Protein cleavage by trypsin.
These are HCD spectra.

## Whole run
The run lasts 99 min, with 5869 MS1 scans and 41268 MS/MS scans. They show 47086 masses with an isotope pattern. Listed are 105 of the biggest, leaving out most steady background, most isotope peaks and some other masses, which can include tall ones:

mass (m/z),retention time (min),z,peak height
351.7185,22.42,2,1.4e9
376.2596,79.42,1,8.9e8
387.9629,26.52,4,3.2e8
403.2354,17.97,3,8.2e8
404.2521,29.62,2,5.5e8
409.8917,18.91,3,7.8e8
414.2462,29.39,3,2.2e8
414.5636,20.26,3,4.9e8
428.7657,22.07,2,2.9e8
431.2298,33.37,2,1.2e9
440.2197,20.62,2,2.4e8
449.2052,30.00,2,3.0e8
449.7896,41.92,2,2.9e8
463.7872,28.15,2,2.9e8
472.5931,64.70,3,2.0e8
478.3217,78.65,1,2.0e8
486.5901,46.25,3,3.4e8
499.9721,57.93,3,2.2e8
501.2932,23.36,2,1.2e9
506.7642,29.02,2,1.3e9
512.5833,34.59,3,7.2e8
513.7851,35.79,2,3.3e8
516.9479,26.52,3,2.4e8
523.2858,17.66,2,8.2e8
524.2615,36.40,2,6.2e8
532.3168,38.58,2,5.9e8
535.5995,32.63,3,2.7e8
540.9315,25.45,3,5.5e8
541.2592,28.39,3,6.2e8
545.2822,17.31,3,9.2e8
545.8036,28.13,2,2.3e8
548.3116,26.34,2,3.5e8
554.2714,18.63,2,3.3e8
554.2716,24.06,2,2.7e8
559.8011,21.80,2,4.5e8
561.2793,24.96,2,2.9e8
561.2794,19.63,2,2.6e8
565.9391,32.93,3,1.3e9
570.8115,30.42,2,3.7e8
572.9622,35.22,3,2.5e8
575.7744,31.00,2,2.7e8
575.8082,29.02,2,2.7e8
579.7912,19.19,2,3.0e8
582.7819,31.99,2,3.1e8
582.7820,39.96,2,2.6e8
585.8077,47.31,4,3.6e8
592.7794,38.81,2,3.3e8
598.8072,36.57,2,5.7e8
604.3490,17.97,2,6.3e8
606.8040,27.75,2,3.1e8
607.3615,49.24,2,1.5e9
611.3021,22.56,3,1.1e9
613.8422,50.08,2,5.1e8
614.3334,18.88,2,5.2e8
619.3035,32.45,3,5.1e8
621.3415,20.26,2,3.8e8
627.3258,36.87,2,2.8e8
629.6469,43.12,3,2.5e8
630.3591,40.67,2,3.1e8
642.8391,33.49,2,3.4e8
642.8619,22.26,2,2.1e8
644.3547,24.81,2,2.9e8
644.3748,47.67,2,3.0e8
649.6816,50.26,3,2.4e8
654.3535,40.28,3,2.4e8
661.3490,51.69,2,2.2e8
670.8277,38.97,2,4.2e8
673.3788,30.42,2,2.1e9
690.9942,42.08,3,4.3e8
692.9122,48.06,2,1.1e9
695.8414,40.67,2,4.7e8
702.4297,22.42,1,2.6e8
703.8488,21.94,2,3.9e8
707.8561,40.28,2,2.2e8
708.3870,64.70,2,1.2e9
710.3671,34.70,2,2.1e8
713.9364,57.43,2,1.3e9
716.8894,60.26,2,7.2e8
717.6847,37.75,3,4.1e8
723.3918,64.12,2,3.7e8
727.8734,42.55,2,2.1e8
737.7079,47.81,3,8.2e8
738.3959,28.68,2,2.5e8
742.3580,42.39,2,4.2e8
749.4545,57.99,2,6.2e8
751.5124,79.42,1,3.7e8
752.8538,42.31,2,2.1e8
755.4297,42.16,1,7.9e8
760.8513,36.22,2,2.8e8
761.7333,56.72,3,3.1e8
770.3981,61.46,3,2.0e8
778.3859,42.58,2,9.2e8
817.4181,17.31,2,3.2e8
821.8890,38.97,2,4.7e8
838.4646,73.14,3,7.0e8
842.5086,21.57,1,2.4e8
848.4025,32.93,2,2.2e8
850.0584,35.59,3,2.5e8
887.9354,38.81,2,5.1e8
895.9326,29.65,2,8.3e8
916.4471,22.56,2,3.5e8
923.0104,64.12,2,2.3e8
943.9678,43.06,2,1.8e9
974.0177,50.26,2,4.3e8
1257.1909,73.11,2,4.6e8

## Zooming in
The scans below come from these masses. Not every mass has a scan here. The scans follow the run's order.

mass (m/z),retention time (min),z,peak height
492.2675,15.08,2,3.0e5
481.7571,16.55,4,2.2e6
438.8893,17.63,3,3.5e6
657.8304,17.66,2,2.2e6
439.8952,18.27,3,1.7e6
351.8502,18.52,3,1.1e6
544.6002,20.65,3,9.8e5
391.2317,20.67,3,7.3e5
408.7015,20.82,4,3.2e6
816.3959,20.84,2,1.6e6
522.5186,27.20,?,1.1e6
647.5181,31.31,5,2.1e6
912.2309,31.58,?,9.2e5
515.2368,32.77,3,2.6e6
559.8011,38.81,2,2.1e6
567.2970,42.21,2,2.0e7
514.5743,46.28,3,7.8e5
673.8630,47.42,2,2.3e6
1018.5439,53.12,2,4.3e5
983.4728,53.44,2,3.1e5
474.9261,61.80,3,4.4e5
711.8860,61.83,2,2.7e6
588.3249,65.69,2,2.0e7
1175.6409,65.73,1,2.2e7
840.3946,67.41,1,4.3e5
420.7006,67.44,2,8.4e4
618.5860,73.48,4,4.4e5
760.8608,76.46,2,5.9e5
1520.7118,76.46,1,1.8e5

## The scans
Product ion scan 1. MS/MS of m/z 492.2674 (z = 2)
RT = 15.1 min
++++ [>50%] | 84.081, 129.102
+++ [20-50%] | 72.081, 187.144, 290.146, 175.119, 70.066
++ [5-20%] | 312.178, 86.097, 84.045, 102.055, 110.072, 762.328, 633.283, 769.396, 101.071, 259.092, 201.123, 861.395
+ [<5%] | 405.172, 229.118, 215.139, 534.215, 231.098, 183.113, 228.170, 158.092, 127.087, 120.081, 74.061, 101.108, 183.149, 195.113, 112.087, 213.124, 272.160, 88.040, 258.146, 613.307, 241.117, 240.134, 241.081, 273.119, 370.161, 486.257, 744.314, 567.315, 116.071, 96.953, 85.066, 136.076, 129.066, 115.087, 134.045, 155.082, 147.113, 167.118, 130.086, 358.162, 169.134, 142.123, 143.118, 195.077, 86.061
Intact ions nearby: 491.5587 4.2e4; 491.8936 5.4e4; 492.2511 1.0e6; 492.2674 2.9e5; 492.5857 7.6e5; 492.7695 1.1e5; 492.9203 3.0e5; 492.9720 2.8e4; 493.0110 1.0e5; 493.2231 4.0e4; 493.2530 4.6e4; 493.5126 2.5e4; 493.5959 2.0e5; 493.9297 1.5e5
Proposed peptide: TIGVSVDHR (confidence 0.98)
Fragment assignments: 72.081: Imm-V; 74.061: a1; 86.097: Imm-L/I; 88.040: Imm-D; 110.072: Imm-H; 112.087: Imm-R-NH3; 158.092: y1-NH3; 175.119: y1; 187.144: a2; 215.139: b2; 272.160: b3; 312.178: y2; 613.307: y5; 769.396: y7
Apparently also in the isolation window: KEEVKVEVEDDR (3+), giving 258.146: b2; 290.146: y2; 405.172: y3; 486.257: b4; 534.215: y4; 633.283: y5; 762.328: y6; 861.395: y7

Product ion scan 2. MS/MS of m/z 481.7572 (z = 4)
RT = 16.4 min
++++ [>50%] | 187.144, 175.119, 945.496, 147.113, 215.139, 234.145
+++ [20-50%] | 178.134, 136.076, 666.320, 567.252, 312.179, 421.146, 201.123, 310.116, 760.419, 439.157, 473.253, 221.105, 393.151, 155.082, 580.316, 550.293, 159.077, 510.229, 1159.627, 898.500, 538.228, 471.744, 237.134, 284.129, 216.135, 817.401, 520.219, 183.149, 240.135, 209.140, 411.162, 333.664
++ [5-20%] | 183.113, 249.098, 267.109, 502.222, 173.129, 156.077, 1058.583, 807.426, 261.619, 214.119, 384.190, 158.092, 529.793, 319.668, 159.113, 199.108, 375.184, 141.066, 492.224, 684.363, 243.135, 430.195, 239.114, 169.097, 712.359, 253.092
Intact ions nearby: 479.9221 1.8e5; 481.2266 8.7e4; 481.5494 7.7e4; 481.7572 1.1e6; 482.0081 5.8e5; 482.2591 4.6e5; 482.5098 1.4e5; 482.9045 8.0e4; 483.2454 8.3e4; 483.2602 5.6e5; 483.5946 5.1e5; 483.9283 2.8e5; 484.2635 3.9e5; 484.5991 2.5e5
Proposed peptide: VKEGDHVTIGQC(cam)RPISK (confidence 0.70) / VKEGDHVTIGQC(cam)RPLSK (confidence 0.20)
Fragment assignments (best match): 147.113: y1; 199.108: b4-NH3^2+; 216.135: y2-H2O; 234.145: y2; 310.116: int(GDH); 333.664: b6^2+; 430.195: int(KEGD); 439.157: int(EGDH); 473.253: y8^2+; 502.222: int(GQC(cam)R); 529.793: y9^2+; 580.316: y10^2+; 666.320: b6; 760.419: y6; 945.496: y8; 1058.583: y9; 1159.627: y10

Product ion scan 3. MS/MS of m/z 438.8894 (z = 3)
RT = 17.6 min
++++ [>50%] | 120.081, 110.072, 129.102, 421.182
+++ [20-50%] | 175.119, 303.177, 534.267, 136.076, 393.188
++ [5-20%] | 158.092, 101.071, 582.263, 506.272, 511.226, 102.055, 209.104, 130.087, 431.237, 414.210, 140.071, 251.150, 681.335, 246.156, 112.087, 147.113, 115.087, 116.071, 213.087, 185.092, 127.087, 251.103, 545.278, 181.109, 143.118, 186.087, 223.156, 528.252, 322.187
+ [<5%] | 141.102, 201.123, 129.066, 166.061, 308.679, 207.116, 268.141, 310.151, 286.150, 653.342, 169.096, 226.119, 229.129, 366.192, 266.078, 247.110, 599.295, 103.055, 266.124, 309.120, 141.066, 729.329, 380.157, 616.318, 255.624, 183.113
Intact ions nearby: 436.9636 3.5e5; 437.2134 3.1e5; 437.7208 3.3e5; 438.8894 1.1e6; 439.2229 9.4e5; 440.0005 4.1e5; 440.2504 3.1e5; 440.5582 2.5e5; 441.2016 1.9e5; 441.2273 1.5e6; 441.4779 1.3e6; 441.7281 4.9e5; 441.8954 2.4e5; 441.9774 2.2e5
Proposed peptide: ETAHLFANQGAR (confidence 0.99)
Fragment assignments: 101.071: Imm-Q; 102.055: a1; 110.072: Imm-H; 112.087: Imm-R-NH3; 120.081: Imm-F; 129.066: int(GA); 158.092: y1-NH3; 175.119: y1; 181.109: int(AH-CO); 186.087: int(AN); 209.104: int(AH); 213.087: b2-H2O; 223.156: int(HL-CO); 229.129: y2-NH3; 246.156: y2; 251.150: int(HL); 286.150: y3-NH3; 303.177: y3; 310.151: int(TAH); 322.187: int(AHL); 414.210: y4-NH3; 421.182: b4-H2O; 431.237: y4; 528.252: y5-NH3; 534.267: b5-H2O; 545.278: y5; 599.295: y6-NH3; 616.318: y6; 681.335: b6-H2O

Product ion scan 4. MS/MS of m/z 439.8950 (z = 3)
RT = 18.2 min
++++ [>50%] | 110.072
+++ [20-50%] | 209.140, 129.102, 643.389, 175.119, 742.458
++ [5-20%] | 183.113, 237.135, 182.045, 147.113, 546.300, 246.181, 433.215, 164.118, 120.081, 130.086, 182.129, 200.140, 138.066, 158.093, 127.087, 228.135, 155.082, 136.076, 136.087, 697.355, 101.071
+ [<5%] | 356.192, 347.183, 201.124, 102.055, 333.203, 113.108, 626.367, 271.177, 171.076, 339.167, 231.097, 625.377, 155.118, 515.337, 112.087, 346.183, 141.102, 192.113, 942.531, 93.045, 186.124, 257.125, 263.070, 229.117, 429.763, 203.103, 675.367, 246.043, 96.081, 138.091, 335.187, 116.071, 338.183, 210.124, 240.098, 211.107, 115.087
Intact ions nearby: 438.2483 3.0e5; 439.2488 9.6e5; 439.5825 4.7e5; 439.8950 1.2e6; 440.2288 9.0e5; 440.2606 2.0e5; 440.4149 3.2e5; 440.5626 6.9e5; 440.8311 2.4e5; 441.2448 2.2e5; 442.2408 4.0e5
Proposed peptide: LDM(ox)PGLGKEDVK (confidence 0.90)
Fragment assignments: 102.055: Imm-E; 129.102: y1-H2O; 130.086: y1-NH3; 147.113: y1; 201.124: a2; 211.107: b2-H2O; 229.117: b2; 246.181: y2; 338.183: y6^2+; 675.367: y6; 942.531: y9

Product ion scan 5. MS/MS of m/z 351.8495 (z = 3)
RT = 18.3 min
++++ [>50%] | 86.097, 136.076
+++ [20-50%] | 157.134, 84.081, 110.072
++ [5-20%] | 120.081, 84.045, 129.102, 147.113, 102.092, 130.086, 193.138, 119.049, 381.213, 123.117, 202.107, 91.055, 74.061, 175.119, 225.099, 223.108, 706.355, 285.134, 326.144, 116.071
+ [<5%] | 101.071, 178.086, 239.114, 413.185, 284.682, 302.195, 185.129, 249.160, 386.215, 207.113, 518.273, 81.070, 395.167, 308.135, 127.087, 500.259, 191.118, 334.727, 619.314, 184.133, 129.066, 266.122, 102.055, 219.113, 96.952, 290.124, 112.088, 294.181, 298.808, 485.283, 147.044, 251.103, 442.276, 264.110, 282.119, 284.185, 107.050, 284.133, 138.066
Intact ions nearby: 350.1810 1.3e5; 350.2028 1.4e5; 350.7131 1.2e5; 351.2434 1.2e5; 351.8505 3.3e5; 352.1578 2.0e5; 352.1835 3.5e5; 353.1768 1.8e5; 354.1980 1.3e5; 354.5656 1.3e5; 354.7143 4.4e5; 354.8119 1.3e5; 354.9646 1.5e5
Proposed peptide: ALYSTHSFK (confidence 0.99)
Fragment assignments: 74.061: y1^2+; 84.081: Imm-K-NH3; 86.097: Imm-L/I; 110.072: Imm-H; 120.081: Imm-F; 129.102: y1-H2O; 130.086: y1-NH3; 136.076: Imm-Y; 147.113: y1; 157.134: a2; 185.129: b2; 223.108: int(YS-CO); 225.099: int(HS); 239.114: int(TH); 251.103: int(YS); 294.181: y2; 308.135: int(STH-H2O); 326.144: int(STH); 381.213: y3; 500.259: y4-H2O; 518.273: y4; 619.314: y5; 706.355: y6

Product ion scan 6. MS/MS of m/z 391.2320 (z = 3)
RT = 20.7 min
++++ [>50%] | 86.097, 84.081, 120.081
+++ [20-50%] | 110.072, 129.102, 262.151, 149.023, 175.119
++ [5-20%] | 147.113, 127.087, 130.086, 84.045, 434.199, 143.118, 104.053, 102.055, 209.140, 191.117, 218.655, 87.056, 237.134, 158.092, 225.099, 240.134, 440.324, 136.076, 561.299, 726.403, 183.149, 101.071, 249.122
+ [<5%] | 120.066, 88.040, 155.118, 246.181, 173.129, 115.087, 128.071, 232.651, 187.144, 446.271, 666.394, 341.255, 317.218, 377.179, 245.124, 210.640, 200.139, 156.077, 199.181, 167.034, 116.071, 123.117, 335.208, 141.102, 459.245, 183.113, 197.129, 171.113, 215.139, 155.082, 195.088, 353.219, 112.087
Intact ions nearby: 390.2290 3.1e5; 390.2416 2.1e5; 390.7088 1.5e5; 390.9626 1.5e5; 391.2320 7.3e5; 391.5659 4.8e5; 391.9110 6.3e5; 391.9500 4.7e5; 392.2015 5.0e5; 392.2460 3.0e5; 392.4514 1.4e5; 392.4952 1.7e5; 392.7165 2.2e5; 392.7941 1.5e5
Proposed peptide: KLVVANIGDSR (confidence 0.98)
Fragment assignments: 84.081: Imm-K-NH3; 86.097: Imm-L/I; 87.056: Imm-N; 88.040: Imm-D; 112.087: Imm-R-NH3; 158.092: y1-NH3; 175.119: y1; 245.124: y2-NH3; 262.151: y2; 341.255: b3; 377.179: y3; 434.199: y4; 440.324: b4

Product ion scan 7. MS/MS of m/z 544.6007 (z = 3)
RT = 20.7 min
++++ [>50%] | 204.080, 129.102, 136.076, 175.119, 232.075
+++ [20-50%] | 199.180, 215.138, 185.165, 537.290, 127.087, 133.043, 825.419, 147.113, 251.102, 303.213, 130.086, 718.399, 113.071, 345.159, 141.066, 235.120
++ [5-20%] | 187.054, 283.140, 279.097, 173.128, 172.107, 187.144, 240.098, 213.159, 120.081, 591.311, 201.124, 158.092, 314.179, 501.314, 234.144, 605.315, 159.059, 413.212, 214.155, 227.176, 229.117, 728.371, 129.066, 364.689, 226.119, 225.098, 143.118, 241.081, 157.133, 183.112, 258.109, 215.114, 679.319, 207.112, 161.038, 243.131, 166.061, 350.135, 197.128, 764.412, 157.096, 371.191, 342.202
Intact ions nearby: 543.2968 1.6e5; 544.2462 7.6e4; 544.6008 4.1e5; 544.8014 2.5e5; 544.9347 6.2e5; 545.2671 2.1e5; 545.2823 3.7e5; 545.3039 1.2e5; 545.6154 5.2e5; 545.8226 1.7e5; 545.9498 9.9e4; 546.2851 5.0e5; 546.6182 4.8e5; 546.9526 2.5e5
Proposed peptide: C(cam)ALIDYAPHSNKDK (confidence 0.85)
Fragment assignments: 129.102: y1-H2O; 130.086: y1-NH3; 133.043: a1; 136.076: Imm-Y; 147.113: y1; 204.080: a2; 232.075: b2; 342.202: int(LID); 345.159: b3; 350.135: int(DYA); 364.689: y6^2+; 413.212: y7^2+; 591.311: y5; 679.319: int(PHSNKD); 728.371: y6; 825.419: y7

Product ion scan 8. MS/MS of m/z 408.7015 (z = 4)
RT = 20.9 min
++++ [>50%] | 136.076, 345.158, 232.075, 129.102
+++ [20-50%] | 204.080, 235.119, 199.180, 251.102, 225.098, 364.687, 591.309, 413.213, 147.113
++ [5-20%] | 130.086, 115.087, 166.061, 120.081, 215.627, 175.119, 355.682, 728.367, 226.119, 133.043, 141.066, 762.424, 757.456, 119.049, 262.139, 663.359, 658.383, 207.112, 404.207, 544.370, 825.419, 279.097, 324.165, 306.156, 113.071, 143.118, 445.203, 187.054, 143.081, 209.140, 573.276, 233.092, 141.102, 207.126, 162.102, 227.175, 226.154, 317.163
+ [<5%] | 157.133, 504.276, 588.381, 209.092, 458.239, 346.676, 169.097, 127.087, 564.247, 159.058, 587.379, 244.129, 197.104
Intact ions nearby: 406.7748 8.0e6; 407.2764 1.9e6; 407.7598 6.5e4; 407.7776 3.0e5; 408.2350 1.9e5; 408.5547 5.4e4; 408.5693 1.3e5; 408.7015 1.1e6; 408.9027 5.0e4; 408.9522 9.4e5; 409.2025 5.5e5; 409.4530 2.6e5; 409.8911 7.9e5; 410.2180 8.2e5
Same neutral mass as scan 7, in a different charge state and at about the same time. Recurring here: scan 7's b2, b3, y1, y5, y6, y6^2+, y7 and y7^2+.
Proposed peptide: C(cam)ALIDYAPHSNKDK (confidence 0.99)
Fragment assignments: 129.102: y1-H2O; 130.086: y1-NH3; 133.043: a1; 136.076: Imm-Y; 141.102: int(AP-CO); 147.113: y1; 169.097: int(AP); 197.104: int(HS-CO); 199.180: int(LI-CO); 204.080: a2; 207.126: int(PH-CO); 225.098: int(HS); 227.175: int(LI); 232.075: b2; 235.119: int(PH); 244.129: y2-H2O; 251.102: int(DY-CO); 262.139: y2; 279.097: int(DY); 306.156: int(APH); 317.163: a3; 345.158: b3; 355.682: y6-H2O^2+; 364.687: y6^2+; 404.207: y7-H2O^2+; 413.213: y7^2+; 445.203: int(SNKD); 458.239: b4; 504.276: y4; 591.309: y5; 728.367: y6; 825.419: y7

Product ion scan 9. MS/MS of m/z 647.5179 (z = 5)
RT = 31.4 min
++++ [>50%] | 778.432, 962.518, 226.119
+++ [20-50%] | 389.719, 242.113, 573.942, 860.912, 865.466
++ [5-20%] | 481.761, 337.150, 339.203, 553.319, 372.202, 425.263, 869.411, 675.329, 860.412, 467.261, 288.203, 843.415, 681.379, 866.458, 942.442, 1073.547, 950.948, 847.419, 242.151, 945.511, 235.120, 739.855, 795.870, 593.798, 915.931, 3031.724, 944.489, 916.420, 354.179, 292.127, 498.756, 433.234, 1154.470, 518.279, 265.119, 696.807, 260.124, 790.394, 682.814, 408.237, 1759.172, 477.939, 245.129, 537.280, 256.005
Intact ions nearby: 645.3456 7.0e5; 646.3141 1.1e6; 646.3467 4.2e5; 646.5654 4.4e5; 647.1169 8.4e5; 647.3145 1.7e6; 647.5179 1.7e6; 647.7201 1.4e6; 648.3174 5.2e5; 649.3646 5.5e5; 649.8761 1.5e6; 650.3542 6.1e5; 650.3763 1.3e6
Proposed peptide: PQIQVHSSATHYETGTYHQPSPQQRSLR (confidence 0.90)
Fragment assignments: 226.119: b2; 242.113: int(SAT-H2O); 260.124: int(SAT); 288.203: y2; 339.203: b3; 354.179: int(PQQ); 372.202: int(QRS); 467.261: b4; 593.798: b11^2+; 675.329: b12^2+; 739.855: b13^2+; 869.411: b16^2+; 950.948: b17^2+

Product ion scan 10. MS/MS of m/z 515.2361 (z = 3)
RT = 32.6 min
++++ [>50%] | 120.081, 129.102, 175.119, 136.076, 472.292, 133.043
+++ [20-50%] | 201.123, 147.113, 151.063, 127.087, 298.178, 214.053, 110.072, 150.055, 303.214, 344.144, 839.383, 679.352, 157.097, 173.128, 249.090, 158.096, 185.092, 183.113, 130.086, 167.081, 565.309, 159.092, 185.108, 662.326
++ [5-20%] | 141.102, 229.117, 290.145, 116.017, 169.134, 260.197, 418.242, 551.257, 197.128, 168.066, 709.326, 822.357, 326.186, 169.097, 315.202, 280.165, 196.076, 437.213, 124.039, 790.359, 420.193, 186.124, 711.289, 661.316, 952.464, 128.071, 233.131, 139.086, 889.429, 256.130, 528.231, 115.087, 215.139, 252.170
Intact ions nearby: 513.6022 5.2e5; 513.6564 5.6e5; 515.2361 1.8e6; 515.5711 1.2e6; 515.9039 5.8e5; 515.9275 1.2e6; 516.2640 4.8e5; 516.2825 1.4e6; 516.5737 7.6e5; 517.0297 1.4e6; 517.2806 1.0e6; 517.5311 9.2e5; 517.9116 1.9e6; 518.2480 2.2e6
Proposed peptide: TM(ox)LDDLC(cam)NFDRK (confidence 0.99)
Fragment assignments: 120.081: Imm-F; 129.102: y1-H2O; 130.086: y1-NH3; 133.043: Imm-C(cam); 147.113: y1; 185.092: b2-CH4SO; 249.090: b2; 298.178: b3-CH4SO; 303.214: y2; 344.144: int(LDD); 418.242: y3; 420.193: y6^2+; 528.231: b5-CH4SO; 565.309: y4; 662.326: y5-NH3; 679.352: y5; 822.357: y6-NH3; 839.383: y6; 952.464: y7

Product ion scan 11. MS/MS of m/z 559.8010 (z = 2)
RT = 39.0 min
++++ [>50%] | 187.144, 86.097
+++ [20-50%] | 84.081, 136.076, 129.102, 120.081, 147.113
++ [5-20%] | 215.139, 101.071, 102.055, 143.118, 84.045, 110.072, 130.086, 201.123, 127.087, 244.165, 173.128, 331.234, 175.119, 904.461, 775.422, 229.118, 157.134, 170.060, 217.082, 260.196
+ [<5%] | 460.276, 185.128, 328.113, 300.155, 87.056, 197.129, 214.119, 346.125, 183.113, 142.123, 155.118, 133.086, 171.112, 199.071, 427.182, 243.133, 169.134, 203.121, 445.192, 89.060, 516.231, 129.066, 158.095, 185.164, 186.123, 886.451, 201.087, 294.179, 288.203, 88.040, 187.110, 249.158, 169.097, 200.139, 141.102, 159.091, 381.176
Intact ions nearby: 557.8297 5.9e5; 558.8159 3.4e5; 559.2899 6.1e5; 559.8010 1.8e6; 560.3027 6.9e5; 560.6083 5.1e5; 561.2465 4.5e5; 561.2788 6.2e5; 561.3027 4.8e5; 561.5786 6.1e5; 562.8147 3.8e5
Proposed peptide: TLESEVEALK (confidence 0.99)
Fragment assignments: 84.045: Imm-E-H2O; 84.081: Imm-K-NH3; 86.097: Imm-L/I; 102.055: Imm-E; 129.102: y1-H2O; 130.086: y1-NH3; 147.113: y1; 157.134: int(AL-CO); 185.128: int(AL); 187.144: a2; 197.129: b2-H2O; 199.071: int(ES-H2O); 201.087: int(EA); 201.123: int(EV-CO); 215.139: b2; 217.082: int(ES); 229.118: int(EV); 243.133: int(LE); 260.196: y2; 300.155: int(VEA); 328.113: int(ESE-H2O); 331.234: y3; 346.125: int(ESE); 445.192: int(ESEV); 460.276: y4; 775.422: y7; 886.451: y8-H2O; 904.461: y8

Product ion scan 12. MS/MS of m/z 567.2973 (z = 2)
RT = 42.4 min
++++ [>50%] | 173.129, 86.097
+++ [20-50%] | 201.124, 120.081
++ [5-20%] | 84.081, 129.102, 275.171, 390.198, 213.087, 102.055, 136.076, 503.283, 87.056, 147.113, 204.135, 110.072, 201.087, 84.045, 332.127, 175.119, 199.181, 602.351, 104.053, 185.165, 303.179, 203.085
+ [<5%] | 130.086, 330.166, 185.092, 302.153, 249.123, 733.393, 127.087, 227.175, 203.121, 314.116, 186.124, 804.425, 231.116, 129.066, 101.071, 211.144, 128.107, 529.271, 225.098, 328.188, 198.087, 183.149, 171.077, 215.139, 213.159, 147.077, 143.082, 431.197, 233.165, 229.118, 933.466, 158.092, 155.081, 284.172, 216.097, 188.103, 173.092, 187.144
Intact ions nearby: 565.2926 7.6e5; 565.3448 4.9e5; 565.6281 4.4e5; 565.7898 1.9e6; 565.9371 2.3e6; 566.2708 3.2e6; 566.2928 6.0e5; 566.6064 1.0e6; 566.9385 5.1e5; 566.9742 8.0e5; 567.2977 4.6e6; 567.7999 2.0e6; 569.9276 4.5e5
Proposed peptide: SLEAMVIDAGK (confidence 0.99)
Fragment assignments: 84.045: Imm-E-H2O; 84.081: Imm-K-NH3; 86.097: Imm-L/I; 101.071: int(AG-CO); 102.055: Imm-E; 104.053: Imm-M; 129.066: int(AG); 129.102: y1-H2O; 130.086: y1-NH3; 147.113: y1; 173.092: int(EA-CO); 173.129: a2; 185.165: int(VI-CO); 186.124: y2-H2O; 201.087: int(EA); 201.124: b2; 203.085: int(AM); 203.121: int(MV-CO); 204.135: y2; 213.159: int(VI); 229.118: int(ID); 231.116: int(MV); 275.171: y3; 302.153: int(AMV); 314.116: int(EAM-H2O); 328.188: int(VID); 330.166: b3; 332.127: int(EAM); 390.198: y4; 431.197: int(EAMV); 503.283: y5; 602.351: y6; 733.393: y7; 804.425: y8; 933.466: y9

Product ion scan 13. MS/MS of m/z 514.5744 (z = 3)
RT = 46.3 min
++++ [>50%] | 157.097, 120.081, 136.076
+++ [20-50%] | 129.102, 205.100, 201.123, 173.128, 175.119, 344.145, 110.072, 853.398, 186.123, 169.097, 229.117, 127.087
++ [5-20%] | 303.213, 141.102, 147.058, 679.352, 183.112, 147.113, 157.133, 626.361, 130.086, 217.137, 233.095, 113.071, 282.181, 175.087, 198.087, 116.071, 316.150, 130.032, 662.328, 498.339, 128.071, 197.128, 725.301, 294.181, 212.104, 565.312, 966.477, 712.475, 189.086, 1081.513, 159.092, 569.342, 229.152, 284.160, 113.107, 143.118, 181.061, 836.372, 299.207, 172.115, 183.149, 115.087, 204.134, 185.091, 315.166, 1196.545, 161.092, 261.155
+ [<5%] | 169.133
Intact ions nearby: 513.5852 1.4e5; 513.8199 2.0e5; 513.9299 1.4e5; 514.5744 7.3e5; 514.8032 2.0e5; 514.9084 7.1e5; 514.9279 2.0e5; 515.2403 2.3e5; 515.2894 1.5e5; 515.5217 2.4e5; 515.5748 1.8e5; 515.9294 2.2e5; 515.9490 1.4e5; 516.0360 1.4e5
Against scan 10, this peptide measures about 1.99 Da lighter. Shared peaks include scan 10's y1, y2, y4 and y5.
Proposed peptide: TMLDDLC(pam)NFDRK (confidence 0.90)
Fragment assignments: 120.081: Imm-F; 129.102: y1-H2O; 130.086: y1-NH3; 147.113: y1; 205.100: a2; 233.095: b2; 303.213: y2; 344.145: int(LDD); 565.312: y4; 662.328: y5-NH3; 679.352: y5; 836.372: y6-NH3; 853.398: y6; 966.477: y7; 1081.513: y8; 1196.545: y9

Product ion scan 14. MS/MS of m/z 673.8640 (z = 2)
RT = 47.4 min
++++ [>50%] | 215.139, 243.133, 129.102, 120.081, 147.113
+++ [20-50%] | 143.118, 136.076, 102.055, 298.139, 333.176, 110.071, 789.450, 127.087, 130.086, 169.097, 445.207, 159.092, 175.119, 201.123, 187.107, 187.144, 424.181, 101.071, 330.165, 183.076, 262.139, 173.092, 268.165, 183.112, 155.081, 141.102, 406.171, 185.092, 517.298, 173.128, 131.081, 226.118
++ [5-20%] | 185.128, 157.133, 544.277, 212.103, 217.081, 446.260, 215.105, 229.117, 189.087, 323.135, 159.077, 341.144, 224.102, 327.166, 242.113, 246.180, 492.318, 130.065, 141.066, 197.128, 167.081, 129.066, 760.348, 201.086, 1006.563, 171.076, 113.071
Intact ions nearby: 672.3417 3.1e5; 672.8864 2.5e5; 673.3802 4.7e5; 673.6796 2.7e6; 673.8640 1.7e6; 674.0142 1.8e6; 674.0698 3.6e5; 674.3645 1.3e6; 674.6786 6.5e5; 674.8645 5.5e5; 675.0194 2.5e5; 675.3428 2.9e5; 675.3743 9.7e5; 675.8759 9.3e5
Proposed peptide: IEVTDPAEFVVK (confidence 0.90)
Fragment assignments: 102.055: Imm-E; 120.081: Imm-F; 129.102: y1-H2O; 130.086: y1-NH3; 147.113: y1; 215.139: a2; 243.133: b2; 246.180: y2; 298.139: int(PAE); 330.165: int(EVT); 445.207: int(PAEF); 492.318: y4; 544.277: int(PAEFV); 789.450: y7

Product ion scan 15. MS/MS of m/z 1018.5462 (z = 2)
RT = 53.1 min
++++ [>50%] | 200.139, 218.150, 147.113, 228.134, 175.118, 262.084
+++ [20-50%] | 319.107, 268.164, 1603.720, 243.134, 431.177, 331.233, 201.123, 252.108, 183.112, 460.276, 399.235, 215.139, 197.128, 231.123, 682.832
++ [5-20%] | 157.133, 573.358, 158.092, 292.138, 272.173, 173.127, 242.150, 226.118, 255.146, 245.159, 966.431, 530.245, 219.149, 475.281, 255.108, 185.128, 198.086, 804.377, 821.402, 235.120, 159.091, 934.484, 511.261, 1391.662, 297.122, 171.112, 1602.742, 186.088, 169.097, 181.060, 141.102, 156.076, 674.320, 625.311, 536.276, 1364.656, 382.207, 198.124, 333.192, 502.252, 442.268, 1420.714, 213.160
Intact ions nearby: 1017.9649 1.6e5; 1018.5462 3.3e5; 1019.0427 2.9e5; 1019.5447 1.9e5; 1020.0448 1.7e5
Proposed peptide: NIK(carb)HNGNISLDDVIEIAK (confidence 0.80) / (carb)-NIKHNGNISLDDVIEIAK (confidence 0.05)
Fragment assignments (best match): 147.113: y1; 157.133: int(IA-CO); 185.128: int(IA); 200.139: a2; 201.123: y2-NH3; 213.160: int(VI); 215.139: int(IE-CO); 218.150: y2; 228.134: b2; 243.134: int(IE); 252.108: int(HN); 331.233: y3; 382.207: b3-NH3; 399.235: b3; 431.177: int(SLDD); 442.268: y4-H2O; 460.276: y4; 502.252: b9-H2O^2+; 511.261: b9^2+; 573.358: y5; 625.311: b11^2+; 674.320: b12-NH3^2+; 682.832: b12^2+; 804.377: b7-NH3; 821.402: b7; 934.484: b8; 1364.656: b12

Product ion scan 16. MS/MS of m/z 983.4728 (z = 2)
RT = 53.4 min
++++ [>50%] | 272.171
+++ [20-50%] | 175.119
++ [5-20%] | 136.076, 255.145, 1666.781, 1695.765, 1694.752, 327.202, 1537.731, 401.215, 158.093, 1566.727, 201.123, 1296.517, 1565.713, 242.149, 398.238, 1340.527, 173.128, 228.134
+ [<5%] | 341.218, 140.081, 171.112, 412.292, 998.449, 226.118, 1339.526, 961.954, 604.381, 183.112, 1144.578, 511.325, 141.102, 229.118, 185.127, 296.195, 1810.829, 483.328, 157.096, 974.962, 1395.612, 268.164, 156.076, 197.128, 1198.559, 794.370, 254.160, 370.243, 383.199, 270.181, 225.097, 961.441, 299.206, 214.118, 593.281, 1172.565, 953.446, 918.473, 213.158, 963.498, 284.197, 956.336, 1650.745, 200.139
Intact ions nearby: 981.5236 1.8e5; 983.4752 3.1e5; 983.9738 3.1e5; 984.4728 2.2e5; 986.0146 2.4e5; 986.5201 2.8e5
Proposed peptide: GVLGLAVPGC(cam)PETYEEPR + a sodium ion in place of a proton (+21.982 Da) (site open) (confidence 0.40)
Fragment assignments: 136.076: Imm-Y; 157.096: b2; 158.093: y1-NH3; 171.112: int(LG); 175.119: y1; 185.127: int(LA); 197.128: int(VP); 213.158: int(VL); 242.149: int(GLA); 254.160: y2-H2O; 255.145: y2-NH3; 268.164: int(AVP); 270.181: b3; 272.171: y2; 284.197: int(LGL); 299.206: a4; 327.202: b4; 341.218: int(GLAV); 383.199: y3-H2O; 401.215: y3; 483.328: a6; 511.325: b6; 794.370: y6; 974.962: p-NH3^2+; 1144.578: a12; 1172.565: b12; 1339.526: y11-NH3; 1340.527: y11-NH3 13C; 1537.731: a15; 1565.713: b15; 1566.727: b15 13C; 1666.781: a16; 1694.752: b16; 1695.765: b16 13C

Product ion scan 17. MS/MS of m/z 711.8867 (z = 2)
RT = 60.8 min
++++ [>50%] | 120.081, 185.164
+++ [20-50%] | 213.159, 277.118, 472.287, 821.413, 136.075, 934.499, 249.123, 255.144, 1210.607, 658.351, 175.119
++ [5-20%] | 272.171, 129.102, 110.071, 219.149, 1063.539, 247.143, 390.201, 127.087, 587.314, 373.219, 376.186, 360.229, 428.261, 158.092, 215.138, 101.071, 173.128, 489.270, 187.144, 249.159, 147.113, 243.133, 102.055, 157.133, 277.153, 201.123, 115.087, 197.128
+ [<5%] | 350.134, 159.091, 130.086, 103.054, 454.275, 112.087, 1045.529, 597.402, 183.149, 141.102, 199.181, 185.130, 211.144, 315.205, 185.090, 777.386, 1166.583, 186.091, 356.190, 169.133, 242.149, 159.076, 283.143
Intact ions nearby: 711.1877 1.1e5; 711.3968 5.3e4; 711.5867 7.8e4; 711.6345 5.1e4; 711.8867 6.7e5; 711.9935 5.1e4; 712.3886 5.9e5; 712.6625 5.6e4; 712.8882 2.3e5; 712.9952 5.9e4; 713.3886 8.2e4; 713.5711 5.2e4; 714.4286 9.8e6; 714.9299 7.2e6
Proposed peptide: IVFELYADVTPR (confidence 0.99)
Fragment assignments: 102.055: Imm-E; 112.087: Imm-R-NH3; 120.081: Imm-F; 136.075: Imm-Y; 158.092: y1-NH3; 173.128: int(VT-CO); 175.119: y1; 185.164: a2; 201.123: int(VT); 213.159: b2; 215.138: int(EL-CO); 219.149: int(VF-CO); 243.133: int(EL); 247.143: int(VF); 249.123: int(FE-CO); 249.159: int(LY-CO); 255.144: y2-NH3; 272.171: y2; 277.118: int(FE); 277.153: int(LY); 350.134: int(YAD); 356.190: y3-NH3; 360.229: b3; 373.219: y3; 376.186: int(VFE); 390.201: int(FEL); 454.275: y4-H2O; 472.287: y4; 489.270: b4; 587.314: y5; 658.351: y6; 821.413: y7; 934.499: y8; 1045.529: y9-H2O; 1063.539: y9; 1210.607: y10

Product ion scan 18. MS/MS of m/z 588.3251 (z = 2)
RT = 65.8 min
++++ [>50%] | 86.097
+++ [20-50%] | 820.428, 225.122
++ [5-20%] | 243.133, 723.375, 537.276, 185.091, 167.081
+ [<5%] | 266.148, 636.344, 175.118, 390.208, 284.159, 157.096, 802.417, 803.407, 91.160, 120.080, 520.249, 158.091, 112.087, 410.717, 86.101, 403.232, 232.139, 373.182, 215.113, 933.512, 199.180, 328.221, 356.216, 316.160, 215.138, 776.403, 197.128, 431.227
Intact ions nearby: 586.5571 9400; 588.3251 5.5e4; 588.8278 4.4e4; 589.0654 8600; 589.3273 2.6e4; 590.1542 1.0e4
Proposed peptide: (ac)-SIIPSVFGTGR (confidence 0.99)
Fragment assignments: 86.097: Imm-L/I; 112.087: Imm-R-NH3; 120.080: Imm-F; 157.096: int(PS-CO); 158.091: y1-NH3; 167.081: int(PS-H2O); 175.118: y1; 185.091: int(PS); 215.113: y2-NH3; 215.138: a2; 225.122: b2-H2O; 232.139: y2; 243.133: b2; 266.148: int(PSV-H2O); 284.159: int(PSV); 316.160: y3-NH3; 328.221: a3; 356.216: b3; 373.182: y4-NH3; 390.208: y4; 410.717: y8^2+; 431.227: int(PSVF); 520.249: y5-NH3; 537.276: y5; 636.344: y6; 723.375: y7; 802.417: y8-H2O; 803.407: y8-NH3; 820.428: y8; 933.512: y9

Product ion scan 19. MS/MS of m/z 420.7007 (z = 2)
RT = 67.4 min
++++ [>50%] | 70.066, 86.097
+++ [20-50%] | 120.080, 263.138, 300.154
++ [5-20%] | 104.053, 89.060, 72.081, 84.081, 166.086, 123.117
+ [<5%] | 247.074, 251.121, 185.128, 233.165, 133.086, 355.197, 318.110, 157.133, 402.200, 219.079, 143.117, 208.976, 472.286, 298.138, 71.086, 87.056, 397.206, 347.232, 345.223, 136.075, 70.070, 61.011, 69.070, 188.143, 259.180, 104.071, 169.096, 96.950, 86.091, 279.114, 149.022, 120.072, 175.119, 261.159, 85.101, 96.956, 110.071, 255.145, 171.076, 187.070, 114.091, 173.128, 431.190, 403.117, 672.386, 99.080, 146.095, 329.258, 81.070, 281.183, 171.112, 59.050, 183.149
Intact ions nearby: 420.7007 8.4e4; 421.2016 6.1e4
Proposed peptide: IADMFPF (confidence 0.95)
Fragment assignments: 70.066: Imm-P; 86.097: Imm-L/I; 104.053: Imm-M; 120.080: Imm-F; 157.133: a2; 166.086: y1; 185.128: b2; 187.070: int(AD); 219.079: int(DM-CO); 247.074: int(DM); 251.121: int(MF-CO); 263.138: y2; 279.114: int(MF); 300.154: b3; 318.110: int(ADM); 431.190: b4

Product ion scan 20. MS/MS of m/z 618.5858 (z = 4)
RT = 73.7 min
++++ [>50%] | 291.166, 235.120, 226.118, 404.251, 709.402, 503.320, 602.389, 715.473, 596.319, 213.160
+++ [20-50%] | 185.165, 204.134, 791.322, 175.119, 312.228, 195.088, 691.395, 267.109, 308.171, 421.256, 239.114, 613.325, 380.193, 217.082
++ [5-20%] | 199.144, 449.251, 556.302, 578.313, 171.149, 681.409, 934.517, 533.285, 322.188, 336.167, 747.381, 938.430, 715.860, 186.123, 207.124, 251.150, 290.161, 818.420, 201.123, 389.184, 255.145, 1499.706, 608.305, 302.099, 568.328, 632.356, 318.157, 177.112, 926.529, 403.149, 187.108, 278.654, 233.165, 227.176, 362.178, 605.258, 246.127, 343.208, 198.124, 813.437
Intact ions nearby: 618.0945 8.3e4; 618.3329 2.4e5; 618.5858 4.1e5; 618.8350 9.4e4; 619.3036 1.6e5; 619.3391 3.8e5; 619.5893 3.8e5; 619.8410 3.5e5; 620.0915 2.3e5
Proposed peptide: HGIIC(cam)IEDLIHEILTVGPHFR at M+2 (confidence 0.99)
Fragment assignments: 175.119: y1; 195.088: b2; 278.654: y4^2+; 290.161: b3-H2O; 308.171: b3; 322.188: y2; 421.256: b4; 556.302: y4; 613.325: y5; 715.860: b12^2+; 813.437: y7; 926.529: y8; 938.430: b8

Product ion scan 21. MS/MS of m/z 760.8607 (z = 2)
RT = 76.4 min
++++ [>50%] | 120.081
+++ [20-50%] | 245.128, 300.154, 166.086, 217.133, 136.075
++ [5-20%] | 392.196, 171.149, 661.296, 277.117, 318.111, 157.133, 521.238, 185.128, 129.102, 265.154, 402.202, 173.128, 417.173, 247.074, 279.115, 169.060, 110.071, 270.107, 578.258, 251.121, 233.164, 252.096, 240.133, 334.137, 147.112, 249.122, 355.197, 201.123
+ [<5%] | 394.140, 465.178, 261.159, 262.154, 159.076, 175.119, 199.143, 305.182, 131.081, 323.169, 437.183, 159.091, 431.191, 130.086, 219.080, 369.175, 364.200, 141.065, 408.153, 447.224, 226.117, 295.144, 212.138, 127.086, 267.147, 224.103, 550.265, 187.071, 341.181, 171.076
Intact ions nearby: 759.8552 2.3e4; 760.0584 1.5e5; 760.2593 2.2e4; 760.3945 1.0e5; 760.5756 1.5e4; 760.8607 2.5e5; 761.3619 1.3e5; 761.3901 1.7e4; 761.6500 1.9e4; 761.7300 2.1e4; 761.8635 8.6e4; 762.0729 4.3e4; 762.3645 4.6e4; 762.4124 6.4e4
Relative to scan 19, this peptide measures about 680.32 Da heavier. Shared peaks include scan 19's b2, b3, b4 and y1.
Proposed peptide: IADMFPFFEGTVF (confidence 0.99)
Fragment assignments: 120.081: Imm-F; 157.133: a2; 166.086: y1; 185.128: b2; 265.154: y2; 300.154: b3; 318.111: int(ADM); 334.137: int(FEG); 392.196: int(FPF); 394.140: int(DMF); 431.191: b4; 465.178: int(ADMF); 521.238: int(PFFE); 550.265: a5; 578.258: b5

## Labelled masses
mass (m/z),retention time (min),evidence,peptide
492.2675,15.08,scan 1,TIGVSVDHR
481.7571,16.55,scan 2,VKEGDHVTIGQC(cam)RPISK (I or L uncertain)
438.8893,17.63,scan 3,ETAHLFANQGAR
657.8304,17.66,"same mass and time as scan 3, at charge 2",ETAHLFANQGAR
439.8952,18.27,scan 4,LDM(ox)PGLGKEDVK
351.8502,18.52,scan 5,ALYSTHSFK
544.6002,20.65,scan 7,C(cam)ALIDYAPHSNKDK
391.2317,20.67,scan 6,KLVVANIGDSR
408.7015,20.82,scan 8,C(cam)ALIDYAPHSNKDK
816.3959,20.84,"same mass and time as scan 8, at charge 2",C(cam)ALIDYAPHSNKDK
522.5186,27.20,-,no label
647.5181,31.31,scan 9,PQIQVHSSATHYETGTYHQPSPQQRSLR
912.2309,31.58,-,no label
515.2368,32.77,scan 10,TM(ox)LDDLC(cam)NFDRK
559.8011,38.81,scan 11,TLESEVEALK
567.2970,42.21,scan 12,SLEAMVIDAGK
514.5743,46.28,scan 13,TMLDDLC(pam)NFDRK
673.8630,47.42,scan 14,IEVTDPAEFVVK
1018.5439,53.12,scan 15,NIK(carb)HNGNISLDDVIEIAK (site uncertain)
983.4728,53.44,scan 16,GVLGLAVPGC(cam)PETYEEPR with a sodium ion in place of a proton (+21.982 Da); the site is not settled (only a guess)
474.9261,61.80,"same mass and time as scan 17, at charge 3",IVFELYADVTPR
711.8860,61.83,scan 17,IVFELYADVTPR
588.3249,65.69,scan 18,(ac)-SIIPSVFGTGR
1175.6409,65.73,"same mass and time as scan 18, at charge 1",(ac)-SIIPSVFGTGR
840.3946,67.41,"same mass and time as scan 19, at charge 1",IADMFPF
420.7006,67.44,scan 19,IADMFPF
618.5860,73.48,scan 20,HGIIC(cam)IEDLIHEILTVGPHFR at M+2
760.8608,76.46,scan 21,IADMFPFFEGTVF
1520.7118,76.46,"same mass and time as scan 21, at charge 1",IADMFPFFEGTVF